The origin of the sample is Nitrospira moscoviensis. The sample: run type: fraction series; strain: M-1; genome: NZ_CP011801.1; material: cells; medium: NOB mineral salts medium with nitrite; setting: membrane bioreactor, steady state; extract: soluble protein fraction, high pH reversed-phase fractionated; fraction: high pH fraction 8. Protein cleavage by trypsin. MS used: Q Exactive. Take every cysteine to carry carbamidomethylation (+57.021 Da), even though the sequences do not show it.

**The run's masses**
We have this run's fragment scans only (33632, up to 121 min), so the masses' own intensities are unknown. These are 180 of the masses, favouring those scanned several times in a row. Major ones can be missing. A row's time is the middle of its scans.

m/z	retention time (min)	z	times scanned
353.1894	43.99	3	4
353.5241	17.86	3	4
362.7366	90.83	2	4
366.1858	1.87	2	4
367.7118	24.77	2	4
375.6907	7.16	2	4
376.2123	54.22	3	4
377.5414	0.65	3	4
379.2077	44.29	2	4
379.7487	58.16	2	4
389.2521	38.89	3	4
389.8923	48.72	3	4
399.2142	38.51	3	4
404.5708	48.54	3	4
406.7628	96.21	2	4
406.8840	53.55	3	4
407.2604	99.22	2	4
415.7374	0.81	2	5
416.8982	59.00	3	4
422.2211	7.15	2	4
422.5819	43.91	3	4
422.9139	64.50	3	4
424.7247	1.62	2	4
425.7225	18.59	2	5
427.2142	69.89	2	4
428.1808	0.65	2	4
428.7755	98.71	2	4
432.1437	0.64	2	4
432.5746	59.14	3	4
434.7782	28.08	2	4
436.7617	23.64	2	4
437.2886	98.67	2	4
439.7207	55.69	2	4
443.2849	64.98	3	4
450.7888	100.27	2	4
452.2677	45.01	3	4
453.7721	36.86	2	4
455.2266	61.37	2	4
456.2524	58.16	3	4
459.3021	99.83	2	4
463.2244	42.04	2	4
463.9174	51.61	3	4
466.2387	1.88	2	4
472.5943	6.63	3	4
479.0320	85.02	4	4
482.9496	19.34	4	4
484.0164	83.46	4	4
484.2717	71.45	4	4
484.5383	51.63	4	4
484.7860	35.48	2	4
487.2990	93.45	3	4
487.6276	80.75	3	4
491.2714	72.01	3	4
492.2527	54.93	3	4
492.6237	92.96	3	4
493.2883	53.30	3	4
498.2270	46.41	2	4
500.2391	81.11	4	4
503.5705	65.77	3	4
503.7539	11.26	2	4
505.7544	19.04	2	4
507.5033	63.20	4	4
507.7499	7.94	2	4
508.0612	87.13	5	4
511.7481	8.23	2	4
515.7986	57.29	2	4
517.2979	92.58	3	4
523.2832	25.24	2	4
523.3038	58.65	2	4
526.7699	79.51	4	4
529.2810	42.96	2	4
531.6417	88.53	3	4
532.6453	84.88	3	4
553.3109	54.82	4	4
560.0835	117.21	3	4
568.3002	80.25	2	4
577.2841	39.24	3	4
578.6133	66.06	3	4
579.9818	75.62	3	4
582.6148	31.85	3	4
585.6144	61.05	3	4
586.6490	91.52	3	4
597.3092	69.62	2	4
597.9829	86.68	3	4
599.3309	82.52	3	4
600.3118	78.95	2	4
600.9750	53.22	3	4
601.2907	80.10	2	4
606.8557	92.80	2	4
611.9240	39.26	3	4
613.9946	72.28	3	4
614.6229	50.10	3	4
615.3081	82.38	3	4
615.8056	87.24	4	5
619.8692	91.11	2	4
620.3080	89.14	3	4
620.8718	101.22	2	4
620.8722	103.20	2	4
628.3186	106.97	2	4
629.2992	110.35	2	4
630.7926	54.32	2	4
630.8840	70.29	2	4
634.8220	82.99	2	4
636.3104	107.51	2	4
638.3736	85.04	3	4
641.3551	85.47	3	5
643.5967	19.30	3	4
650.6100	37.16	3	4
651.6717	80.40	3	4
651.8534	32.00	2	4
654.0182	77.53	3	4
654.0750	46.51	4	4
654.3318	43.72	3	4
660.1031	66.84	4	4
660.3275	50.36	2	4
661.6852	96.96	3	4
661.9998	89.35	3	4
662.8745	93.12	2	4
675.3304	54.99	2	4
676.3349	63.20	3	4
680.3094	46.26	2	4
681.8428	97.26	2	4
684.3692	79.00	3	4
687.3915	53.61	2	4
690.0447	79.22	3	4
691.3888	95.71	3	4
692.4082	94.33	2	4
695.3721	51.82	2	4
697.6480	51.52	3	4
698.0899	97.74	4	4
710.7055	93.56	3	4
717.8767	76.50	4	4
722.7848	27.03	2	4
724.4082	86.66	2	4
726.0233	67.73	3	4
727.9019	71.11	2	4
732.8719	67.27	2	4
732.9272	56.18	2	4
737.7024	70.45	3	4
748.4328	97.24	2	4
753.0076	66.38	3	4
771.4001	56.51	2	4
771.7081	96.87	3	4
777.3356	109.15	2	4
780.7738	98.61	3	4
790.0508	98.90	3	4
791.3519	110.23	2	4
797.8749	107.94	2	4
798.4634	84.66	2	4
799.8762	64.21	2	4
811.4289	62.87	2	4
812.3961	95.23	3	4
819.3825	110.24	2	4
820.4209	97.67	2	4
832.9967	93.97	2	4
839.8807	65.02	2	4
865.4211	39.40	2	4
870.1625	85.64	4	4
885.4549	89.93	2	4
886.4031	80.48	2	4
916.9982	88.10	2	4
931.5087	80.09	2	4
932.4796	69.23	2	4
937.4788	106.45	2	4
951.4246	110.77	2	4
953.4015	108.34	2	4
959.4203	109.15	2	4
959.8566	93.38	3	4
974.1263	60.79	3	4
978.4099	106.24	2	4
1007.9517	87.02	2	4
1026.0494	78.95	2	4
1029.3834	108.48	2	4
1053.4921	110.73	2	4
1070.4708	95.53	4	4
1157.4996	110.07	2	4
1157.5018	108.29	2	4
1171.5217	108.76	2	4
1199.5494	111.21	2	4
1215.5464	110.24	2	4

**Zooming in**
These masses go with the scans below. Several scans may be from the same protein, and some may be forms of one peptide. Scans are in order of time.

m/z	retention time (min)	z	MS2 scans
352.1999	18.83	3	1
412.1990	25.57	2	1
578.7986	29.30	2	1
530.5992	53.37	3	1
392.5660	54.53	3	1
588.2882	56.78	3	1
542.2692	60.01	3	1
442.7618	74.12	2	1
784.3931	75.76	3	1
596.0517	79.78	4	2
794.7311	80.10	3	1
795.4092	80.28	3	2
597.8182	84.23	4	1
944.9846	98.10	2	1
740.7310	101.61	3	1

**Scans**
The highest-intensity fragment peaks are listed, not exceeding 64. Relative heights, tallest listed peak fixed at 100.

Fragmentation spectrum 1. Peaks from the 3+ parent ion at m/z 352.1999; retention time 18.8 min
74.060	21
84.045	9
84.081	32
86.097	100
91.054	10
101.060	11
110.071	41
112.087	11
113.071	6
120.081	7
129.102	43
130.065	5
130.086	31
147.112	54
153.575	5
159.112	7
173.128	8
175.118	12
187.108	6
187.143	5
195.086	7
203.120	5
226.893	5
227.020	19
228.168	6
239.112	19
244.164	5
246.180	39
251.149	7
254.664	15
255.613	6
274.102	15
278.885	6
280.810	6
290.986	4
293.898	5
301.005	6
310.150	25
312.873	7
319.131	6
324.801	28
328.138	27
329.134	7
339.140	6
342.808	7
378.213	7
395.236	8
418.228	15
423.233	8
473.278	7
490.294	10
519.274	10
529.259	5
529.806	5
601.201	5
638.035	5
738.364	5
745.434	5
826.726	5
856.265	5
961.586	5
Fragment assignments:
| m/z | ion |
|---|---|
| 147.11 | y1 |
| 74.06 | y1++ |
| 246.18 | y2 |
| 418.23 | y4 |
| 519.27 | y5 |
| 745.43 | y7 |
| 310.15 | b3 |
| 423.23 | b4 |
| 129.10 | y1-H2O |
| 130.09 | y1-NH3 |
| 228.17 | y2-H2O |
| 395.24 | a4 |
| 239.11 | int(TH) |
| 251.15 | int(HL) |
| 274.10 | int(TGD) |
| 84.08 | imm K-NH3 |
| 86.10 | imm L/I |
| 110.07 | imm H |
Interpretation: ATHLLTGDVK
Confidence: confident, 99%
Source protein: Putative PIN domain protein (NITMOv2_3141, A0A0K2GF04)

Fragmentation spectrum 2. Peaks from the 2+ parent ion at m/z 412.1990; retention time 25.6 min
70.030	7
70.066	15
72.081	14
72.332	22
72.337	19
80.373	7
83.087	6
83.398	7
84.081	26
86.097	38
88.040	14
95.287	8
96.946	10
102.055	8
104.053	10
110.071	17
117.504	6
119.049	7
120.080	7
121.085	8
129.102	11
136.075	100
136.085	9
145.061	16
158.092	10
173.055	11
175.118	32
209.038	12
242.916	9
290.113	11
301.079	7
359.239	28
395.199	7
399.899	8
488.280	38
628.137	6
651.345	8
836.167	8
Fragment assignments:
| m/z | ion |
|---|---|
| 175.12 | y1 |
| 359.24 | y3 |
| 488.28 | y4 |
| 651.35 | y5 |
| 173.06 | b2 |
| 158.09 | y1-NH3 |
| 88.04 | a1 |
| 145.06 | a2 |
| 86.10 | imm L/I |
| 102.06 | imm E |
| 136.08 | imm Y |
Interpretation: DGYEALR
Confidence: confident, 99%
Source protein: Putative Response regulator, CheY-like (NITMOv2_4440, A0A0K2GIW9)

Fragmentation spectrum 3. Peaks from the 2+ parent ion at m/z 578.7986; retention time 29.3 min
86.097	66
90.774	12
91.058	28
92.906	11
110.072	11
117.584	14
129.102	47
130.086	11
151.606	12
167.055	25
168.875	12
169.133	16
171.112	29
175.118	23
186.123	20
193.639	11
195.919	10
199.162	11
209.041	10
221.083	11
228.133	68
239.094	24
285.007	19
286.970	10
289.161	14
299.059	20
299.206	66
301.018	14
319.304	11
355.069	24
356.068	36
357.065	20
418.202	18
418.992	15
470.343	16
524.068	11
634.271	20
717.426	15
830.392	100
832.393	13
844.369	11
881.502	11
Fragment assignments:
| m/z | ion |
|---|---|
| 175.12 | y1 |
| 289.16 | y2 |
| 418.20 | y3 |
| 634.27 | y5 |
| 830.39 | y7 |
| 171.11 | b2 |
| 228.13 | b3 |
| 86.10 | imm L/I |
Interpretation: IGGVPVTDENR
Confidence: confident, 99%
Source protein: Cyclic peptide transporter (NITMOv2_2461, A0A0K2GDD1)

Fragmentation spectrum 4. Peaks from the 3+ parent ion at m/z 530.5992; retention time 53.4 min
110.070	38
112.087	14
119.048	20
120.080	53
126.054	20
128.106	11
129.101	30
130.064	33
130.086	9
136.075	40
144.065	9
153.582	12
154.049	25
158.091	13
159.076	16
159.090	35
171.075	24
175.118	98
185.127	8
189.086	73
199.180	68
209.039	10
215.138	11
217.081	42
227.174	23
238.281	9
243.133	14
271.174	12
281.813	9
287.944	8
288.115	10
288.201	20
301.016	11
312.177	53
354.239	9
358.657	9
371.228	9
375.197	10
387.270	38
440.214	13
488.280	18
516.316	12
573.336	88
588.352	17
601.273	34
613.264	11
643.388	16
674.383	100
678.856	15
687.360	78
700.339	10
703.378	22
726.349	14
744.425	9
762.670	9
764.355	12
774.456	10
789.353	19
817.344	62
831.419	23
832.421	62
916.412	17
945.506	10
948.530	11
Fragment assignments:
| m/z | ion |
|---|---|
| 175.12 | y1 |
| 288.20 | y2 |
| 387.27 | y3 |
| 516.32 | y4 |
| 573.34 | y5 |
| 674.38 | y6 |
| 687.36 | y11++ |
| 217.08 | b2 |
| 817.34 | b6 |
| 916.41 | b7 |
| 158.09 | y1-NH3 |
| 271.17 | y2-NH3 |
| 189.09 | a2 |
| 789.35 | a6 |
| 159.08 | int(TG) |
| 288.12 | int(TGE) |
| 601.27 | int(EWRE) |
| 112.09 | imm R-NH3 |
| 159.09 | imm W |
Interpretation: SEWREEVTGEVLR
Confidence: confident, 99%
Source protein: Cysteine--tRNA ligase (cysS, A0A0K2GIP6)

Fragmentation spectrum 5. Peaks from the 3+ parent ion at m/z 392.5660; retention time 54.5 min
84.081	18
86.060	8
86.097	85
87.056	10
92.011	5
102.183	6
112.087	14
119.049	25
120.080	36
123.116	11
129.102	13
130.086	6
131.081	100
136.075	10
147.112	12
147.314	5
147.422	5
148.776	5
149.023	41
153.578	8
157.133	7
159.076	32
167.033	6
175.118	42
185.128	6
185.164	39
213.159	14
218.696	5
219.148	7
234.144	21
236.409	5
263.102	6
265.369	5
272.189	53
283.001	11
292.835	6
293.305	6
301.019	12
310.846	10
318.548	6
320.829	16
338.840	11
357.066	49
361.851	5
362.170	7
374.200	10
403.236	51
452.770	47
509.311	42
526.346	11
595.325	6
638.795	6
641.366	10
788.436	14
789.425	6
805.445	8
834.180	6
Fragment assignments:
| m/z | ion |
|---|---|
| 175.12 | y1 |
| 272.19 | y4++ |
| 403.24 | y6++ |
| 452.77 | y7++ |
| 509.31 | y8++ |
| 159.08 | b2 |
| 526.35 | y4-NH3 |
| 641.37 | y5-NH3 |
| 788.44 | y6-NH3 |
| 131.08 | a2 |
| 157.13 | int(AL-CO) |
| 185.13 | int(AL) |
| 185.16 | int(LV-CO) |
| 213.16 | int(LV) |
| 263.10 | int(FD) |
| 362.17 | int(VFD) |
| 86.10 | imm L/I |
| 112.09 | imm R-NH3 |
| 120.08 | imm F |
Interpretation: SALVFDVIRR
Confidence: confident, 99%
Source protein: Cysteine--tRNA ligase (cysS, A0A0K2GIP6)

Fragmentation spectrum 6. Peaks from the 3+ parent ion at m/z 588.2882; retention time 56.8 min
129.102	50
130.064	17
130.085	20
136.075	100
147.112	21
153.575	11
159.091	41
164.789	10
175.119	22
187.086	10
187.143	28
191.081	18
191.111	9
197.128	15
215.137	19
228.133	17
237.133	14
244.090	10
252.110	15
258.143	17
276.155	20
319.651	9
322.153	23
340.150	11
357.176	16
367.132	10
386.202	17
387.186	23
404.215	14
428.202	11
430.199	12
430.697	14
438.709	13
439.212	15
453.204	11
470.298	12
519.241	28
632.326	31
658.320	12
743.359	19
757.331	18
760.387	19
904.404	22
Fragment assignments:
| m/z | ion |
|---|---|
| 147.11 | y1 |
| 276.16 | y2 |
| 404.22 | y3 |
| 519.24 | y4 |
| 632.33 | y5 |
| 760.39 | y6 |
| 757.33 | b6 |
| 904.40 | b7 |
| 129.10 | y1-H2O |
| 130.09 | y1-NH3 |
| 258.14 | y2-H2O |
| 386.20 | y3-H2O |
| 387.19 | y3-NH3 |
| 743.36 | y6-NH3 |
| 322.15 | a2 |
| 228.13 | int(VQ) |
| 237.13 | int(VH) |
| 244.09 | int(DQ) |
| 252.11 | int(HN) |
| 357.18 | int(QID) |
| 136.08 | imm Y |
| 159.09 | imm W |
Interpretation: YWVHNGFVQIDQEK
Confidence: confident, 99%
Source protein: Cysteine--tRNA ligase (cysS, A0A0K2GIP6)

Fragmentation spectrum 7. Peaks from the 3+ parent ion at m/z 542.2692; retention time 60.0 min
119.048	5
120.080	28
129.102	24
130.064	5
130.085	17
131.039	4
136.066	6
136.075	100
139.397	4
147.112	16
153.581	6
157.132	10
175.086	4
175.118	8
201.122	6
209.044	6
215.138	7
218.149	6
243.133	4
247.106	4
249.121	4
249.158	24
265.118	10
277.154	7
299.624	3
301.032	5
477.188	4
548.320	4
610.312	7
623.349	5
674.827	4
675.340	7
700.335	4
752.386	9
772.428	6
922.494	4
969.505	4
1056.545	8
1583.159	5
Fragment assignments:
| m/z | ion |
|---|---|
| 147.11 | y1 |
| 218.15 | y2 |
| 969.51 | y8 |
| 1056.55 | y9 |
| 610.31 | y10++ |
| 674.83 | y11++ |
| 277.15 | b2 |
| 129.10 | y1-H2O |
| 130.09 | y1-NH3 |
| 201.12 | y2-NH3 |
| 249.16 | a2 |
| 215.14 | int(LE-CO) |
| 243.13 | int(LE) |
| 120.08 | imm F |
| 136.08 | imm Y |
Interpretation: YLEYSGYRVEFAK
Confidence: confident, 99%
Source protein: Cysteine--tRNA ligase (cysS, A0A0K2GIP6)

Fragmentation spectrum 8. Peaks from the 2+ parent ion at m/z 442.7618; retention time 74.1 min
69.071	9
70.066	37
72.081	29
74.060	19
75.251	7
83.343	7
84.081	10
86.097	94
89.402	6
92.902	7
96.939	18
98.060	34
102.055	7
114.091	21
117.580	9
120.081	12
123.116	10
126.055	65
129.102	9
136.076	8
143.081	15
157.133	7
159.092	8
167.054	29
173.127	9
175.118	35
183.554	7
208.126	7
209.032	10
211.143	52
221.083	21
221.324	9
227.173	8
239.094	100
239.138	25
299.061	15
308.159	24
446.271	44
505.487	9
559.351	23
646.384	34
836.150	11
Fragment assignments: none
Interpretation: unidentified

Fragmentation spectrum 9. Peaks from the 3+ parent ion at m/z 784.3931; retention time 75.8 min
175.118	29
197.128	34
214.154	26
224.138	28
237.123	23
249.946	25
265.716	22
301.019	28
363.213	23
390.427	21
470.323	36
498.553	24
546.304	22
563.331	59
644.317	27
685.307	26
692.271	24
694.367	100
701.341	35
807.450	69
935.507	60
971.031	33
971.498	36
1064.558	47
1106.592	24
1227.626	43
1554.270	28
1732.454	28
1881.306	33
Fragment assignments:
| m/z | ion |
|---|---|
| 175.12 | y1 |
| 563.33 | y4 |
| 694.37 | y5 |
| 807.45 | y6 |
| 935.51 | y7 |
| 1064.56 | y8 |
| 1227.63 | y9 |
| 644.32 | b6 |
| 701.34 | b7 |
| 546.30 | y4-NH3 |
Interpretation: LSEKGEGPPQTYEQLMFQIR
Confidence: fairly confident, 90%
Source protein: Cysteine--tRNA ligase (cysS, A0A0K2GIP6)

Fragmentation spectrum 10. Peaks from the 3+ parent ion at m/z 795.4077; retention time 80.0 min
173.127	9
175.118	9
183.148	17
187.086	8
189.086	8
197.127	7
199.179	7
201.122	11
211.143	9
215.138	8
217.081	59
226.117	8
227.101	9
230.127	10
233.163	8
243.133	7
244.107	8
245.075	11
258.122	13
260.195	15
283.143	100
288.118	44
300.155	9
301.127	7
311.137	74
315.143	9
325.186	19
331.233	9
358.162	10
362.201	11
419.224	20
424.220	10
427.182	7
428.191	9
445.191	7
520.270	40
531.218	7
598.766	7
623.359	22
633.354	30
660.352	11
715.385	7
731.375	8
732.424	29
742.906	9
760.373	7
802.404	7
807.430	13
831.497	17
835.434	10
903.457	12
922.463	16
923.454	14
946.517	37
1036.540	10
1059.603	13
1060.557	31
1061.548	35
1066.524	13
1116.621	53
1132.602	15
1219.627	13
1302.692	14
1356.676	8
Fragment assignments:
| m/z | ion |
|---|---|
| 260.20 | y2 |
| 331.23 | y3 |
| 660.35 | y6 |
| 807.43 | y7 |
| 922.46 | y8 |
| 1132.60 | y10 |
| 1219.63 | y11 |
| 1356.68 | y12 |
| 760.37 | y13++ |
| 311.14 | b2 |
| 424.22 | b3 |
| 283.14 | a2 |
Interpretation: YFLLSTHYHSPLDFSNQALK as its M+3 isotope
Confidence: fairly confident, 90%
Source protein: Cysteine--tRNA ligase (cysS, A0A0K2GIP6)

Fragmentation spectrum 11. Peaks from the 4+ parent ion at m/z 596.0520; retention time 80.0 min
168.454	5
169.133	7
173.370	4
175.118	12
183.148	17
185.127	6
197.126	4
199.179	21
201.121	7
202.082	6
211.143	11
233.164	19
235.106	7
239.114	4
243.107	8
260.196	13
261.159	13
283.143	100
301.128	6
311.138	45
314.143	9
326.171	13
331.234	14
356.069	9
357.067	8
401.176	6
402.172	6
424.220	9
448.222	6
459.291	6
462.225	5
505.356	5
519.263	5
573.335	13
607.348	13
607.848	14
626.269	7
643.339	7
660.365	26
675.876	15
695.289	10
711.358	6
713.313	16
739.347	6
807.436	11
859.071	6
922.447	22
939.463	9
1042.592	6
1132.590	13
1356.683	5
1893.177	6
Fragment assignments:
| m/z | ion |
|---|---|
| 260.20 | y2 |
| 331.23 | y3 |
| 459.29 | y4 |
| 573.34 | y5 |
| 660.37 | y6 |
| 807.44 | y7 |
| 922.45 | y8 |
| 1132.59 | y10 |
| 1356.68 | y12 |
| 311.14 | b2 |
| 424.22 | b3 |
| 643.34 | y6-NH3 |
| 283.14 | a2 |
| 183.15 | int(PL-CO) |
| 185.13 | int(AL) |
| 201.12 | int(LS) |
| 202.08 | int(SN) |
| 211.14 | int(PL) |
| 233.16 | int(FL-CO) |
| 235.11 | int(FS) |
| 239.11 | int(TH) |
| 243.11 | int(NQ) |
| 261.16 | int(FL) |
| 301.13 | int(HY) |
| 314.14 | int(NQA) |
| 326.17 | int(PLD) |
| 401.18 | int(SNQA) |
| 402.17 | int(THY) |
Interpretation: YFLLSTHYHSPLDFSNQALK
Confidence: confident, 99%
Source protein: Cysteine--tRNA ligase (cysS, A0A0K2GIP6)

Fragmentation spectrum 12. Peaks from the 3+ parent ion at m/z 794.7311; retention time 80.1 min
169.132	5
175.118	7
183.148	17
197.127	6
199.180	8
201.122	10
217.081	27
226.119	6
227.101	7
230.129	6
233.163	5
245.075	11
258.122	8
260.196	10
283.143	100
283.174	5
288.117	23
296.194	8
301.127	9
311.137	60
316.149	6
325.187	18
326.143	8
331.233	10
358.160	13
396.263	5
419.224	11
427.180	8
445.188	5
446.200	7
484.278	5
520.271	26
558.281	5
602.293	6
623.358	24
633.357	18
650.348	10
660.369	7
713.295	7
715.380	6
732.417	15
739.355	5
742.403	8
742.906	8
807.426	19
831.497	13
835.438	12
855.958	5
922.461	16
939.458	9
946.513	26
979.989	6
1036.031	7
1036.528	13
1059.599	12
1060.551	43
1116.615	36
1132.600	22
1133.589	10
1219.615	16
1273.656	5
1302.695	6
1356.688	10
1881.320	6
Fragment assignments:
| m/z | ion |
|---|---|
| 260.20 | y2 |
| 331.23 | y3 |
| 660.37 | y6 |
| 807.43 | y7 |
| 922.46 | y8 |
| 1132.60 | y10 |
| 1356.69 | y12 |
| 1036.03 | y18++ |
| 311.14 | b2 |
| 283.14 | a2 |
| 326.14 | int(STH) |
| 1036.53 | y18++ iso1 |
Interpretation: YFLLSTHYHSPLDFSNQALK as its M+1 isotope
Confidence: fairly confident, 90%
Source protein: Cysteine--tRNA ligase (cysS, A0A0K2GIP6)

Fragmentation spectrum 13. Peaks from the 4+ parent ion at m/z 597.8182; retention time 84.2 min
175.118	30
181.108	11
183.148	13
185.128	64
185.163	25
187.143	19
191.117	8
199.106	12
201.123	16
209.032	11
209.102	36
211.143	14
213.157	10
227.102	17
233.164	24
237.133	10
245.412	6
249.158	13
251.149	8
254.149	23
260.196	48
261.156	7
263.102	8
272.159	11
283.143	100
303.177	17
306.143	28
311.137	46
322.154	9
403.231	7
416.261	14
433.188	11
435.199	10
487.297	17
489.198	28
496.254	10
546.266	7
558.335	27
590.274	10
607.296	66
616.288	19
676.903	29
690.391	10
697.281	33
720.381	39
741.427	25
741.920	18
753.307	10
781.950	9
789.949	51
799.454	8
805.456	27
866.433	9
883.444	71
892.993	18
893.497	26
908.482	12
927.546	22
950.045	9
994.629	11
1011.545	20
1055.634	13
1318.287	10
Fragment assignments:
| m/z | ion |
|---|---|
| 175.12 | y1 |
| 303.18 | y3 |
| 416.26 | y4 |
| 487.30 | y5 |
| 558.34 | y6 |
| 994.63 | y10 |
| 676.90 | y13++ |
| 741.43 | y14++ |
| 789.95 | y15++ |
| 209.10 | b2 |
| 435.20 | b4 |
| 181.11 | a2 |
| 489.20 | int(PEFD) |
Interpretation: HAPEFDLPESDRPILLAAIGAR
Confidence: confident, 99%
Source protein: Putative PIN domain protein (NITMOv2_3141, A0A0K2GF04)

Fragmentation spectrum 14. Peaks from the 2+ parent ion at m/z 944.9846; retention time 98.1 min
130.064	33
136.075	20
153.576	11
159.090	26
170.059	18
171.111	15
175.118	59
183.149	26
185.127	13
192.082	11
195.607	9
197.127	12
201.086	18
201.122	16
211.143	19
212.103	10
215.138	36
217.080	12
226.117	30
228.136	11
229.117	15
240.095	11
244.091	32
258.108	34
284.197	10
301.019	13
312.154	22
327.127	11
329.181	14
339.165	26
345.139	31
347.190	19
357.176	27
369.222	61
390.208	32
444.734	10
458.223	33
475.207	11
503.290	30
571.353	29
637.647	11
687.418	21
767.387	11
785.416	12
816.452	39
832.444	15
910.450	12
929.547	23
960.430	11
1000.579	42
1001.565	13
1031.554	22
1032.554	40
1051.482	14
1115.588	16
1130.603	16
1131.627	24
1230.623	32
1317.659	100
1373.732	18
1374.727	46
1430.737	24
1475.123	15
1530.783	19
Fragment assignments:
| m/z | ion |
|---|---|
| 175.12 | y1 |
| 390.21 | y3 |
| 503.29 | y4 |
| 687.42 | y6 |
| 816.45 | y7 |
| 929.55 | y8 |
| 1000.58 | y9 |
| 1115.59 | y10 |
| 1230.62 | y11 |
| 1317.66 | y12 |
| 1430.74 | y13 |
| 215.14 | b2 |
| 458.22 | b4 |
| 197.13 | b2-H2O |
| 312.15 | b3-H2O |
| 327.13 | int(TDQ-H2O) |
| 329.18 | int(QLS) |
| 345.14 | int(TDQ) |
| 357.18 | int(DQL) |
Interpretation: ITDQLSDDAIEALLSQR as its M+1 isotope
Confidence: confident, 99%
Source protein: Cysteine--tRNA ligase (cysS, A0A0K2GIP6)

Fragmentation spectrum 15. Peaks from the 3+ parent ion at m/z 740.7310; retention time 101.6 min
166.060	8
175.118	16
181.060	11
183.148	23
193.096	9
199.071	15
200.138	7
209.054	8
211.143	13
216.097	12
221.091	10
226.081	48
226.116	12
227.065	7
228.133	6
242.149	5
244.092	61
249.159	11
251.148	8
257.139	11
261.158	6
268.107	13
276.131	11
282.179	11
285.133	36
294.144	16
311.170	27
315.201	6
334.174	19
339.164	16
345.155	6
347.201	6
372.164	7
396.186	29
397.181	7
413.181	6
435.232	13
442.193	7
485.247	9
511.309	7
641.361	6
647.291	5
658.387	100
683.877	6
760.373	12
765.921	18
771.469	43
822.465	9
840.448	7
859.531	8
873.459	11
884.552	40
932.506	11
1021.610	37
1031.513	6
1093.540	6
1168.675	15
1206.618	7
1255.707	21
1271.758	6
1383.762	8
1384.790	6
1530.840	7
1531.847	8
Fragment assignments:
| m/z | ion |
|---|---|
| 175.12 | y1 |
| 347.20 | y3 |
| 658.39 | y6 |
| 771.47 | y7 |
| 884.55 | y8 |
| 1021.61 | y9 |
| 511.31 | y9++ |
| 1168.68 | y10 |
| 1255.71 | y11 |
| 1383.76 | y12 |
| 1530.84 | y13 |
| 765.92 | y13++ |
| 822.47 | y14++ |
| 932.51 | y16++ |
| 244.09 | b2 |
| 641.36 | y6-NH3 |
| 683.88 | y12-NH3++ |
| 226.08 | b2-H2O |
| 227.07 | b2-NH3 |
| 339.16 | b3-H2O |
| 396.19 | b4-H2O |
| 216.10 | a2 |
| 183.15 | int(IP-CO) |
| 193.10 | int(GY-CO) |
| 200.14 | int(NI-CO) |
| 211.14 | int(IP) |
| 221.09 | int(GY) |
| 228.13 | int(NI) |
| 251.15 | int(HL) |
| 257.14 | int(FH-CO) |
| 261.16 | int(IF) |
| 276.13 | int(FQ) |
| 285.13 | int(FH) |
| 334.17 | int(IGY) |
| 372.16 | int(SFH) |
| 485.25 | int(SFHL) |
| 1531.85 | y13 iso1 |
Interpretation: ENIGYIFQSFHLIPTLTAR
Confidence: confident, 99%
Source protein: Putative transporter subunit: ATP-binding component of ABC superfamily (ybbA, A0A0K2G6Z6)

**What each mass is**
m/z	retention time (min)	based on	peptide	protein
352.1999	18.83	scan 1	ATHLLTGDVK	Putative PIN domain protein (A0A0K2GF04)
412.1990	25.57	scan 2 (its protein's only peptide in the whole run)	DGYEALR	Putative Response regulator, CheY-like (A0A0K2GIW9) (rests on one peptide)
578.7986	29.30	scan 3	IGGVPVTDENR	Cyclic peptide transporter (A0A0K2GDD1)
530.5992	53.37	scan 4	SEWREEVTGEVLR	cysS
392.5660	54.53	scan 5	SALVFDVIRR	cysS
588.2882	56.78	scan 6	YWVHNGFVQIDQEK	cysS
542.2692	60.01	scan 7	YLEYSGYRVEFAK	cysS
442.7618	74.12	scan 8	not assigned	-
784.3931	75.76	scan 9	LSEKGEGPPQTYEQLMFQIR	cysS
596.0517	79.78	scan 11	YFLLSTHYHSPLDFSNQALK	cysS
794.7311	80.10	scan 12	YFLLSTHYHSPLDFSNQALK as its M+1 isotope	cysS
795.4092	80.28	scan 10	YFLLSTHYHSPLDFSNQALK as its M+3 isotope	cysS
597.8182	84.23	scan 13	HAPEFDLPESDRPILLAAIGAR	Putative PIN domain protein (A0A0K2GF04)
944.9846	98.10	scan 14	ITDQLSDDAIEALLSQR as its M+1 isotope	cysS
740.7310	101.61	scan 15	ENIGYIFQSFHLIPTLTAR	ybbA

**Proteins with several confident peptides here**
- Scans 1 and 13: 2 peptides of Putative PIN domain protein (NITMOv2_3141, A0A0K2GF04). These scans cover residues 75-106 of its 136 residues.
- Scans 4, 5, 6, 7, 9, 10, 11, 12 and 14: 7 peptides of Cysteine--tRNA ligase (cysS, A0A0K2GIP6). These scans cover residues 43-65, 252-265, 283-315, 331-350 and 437-453 of its 491 residues.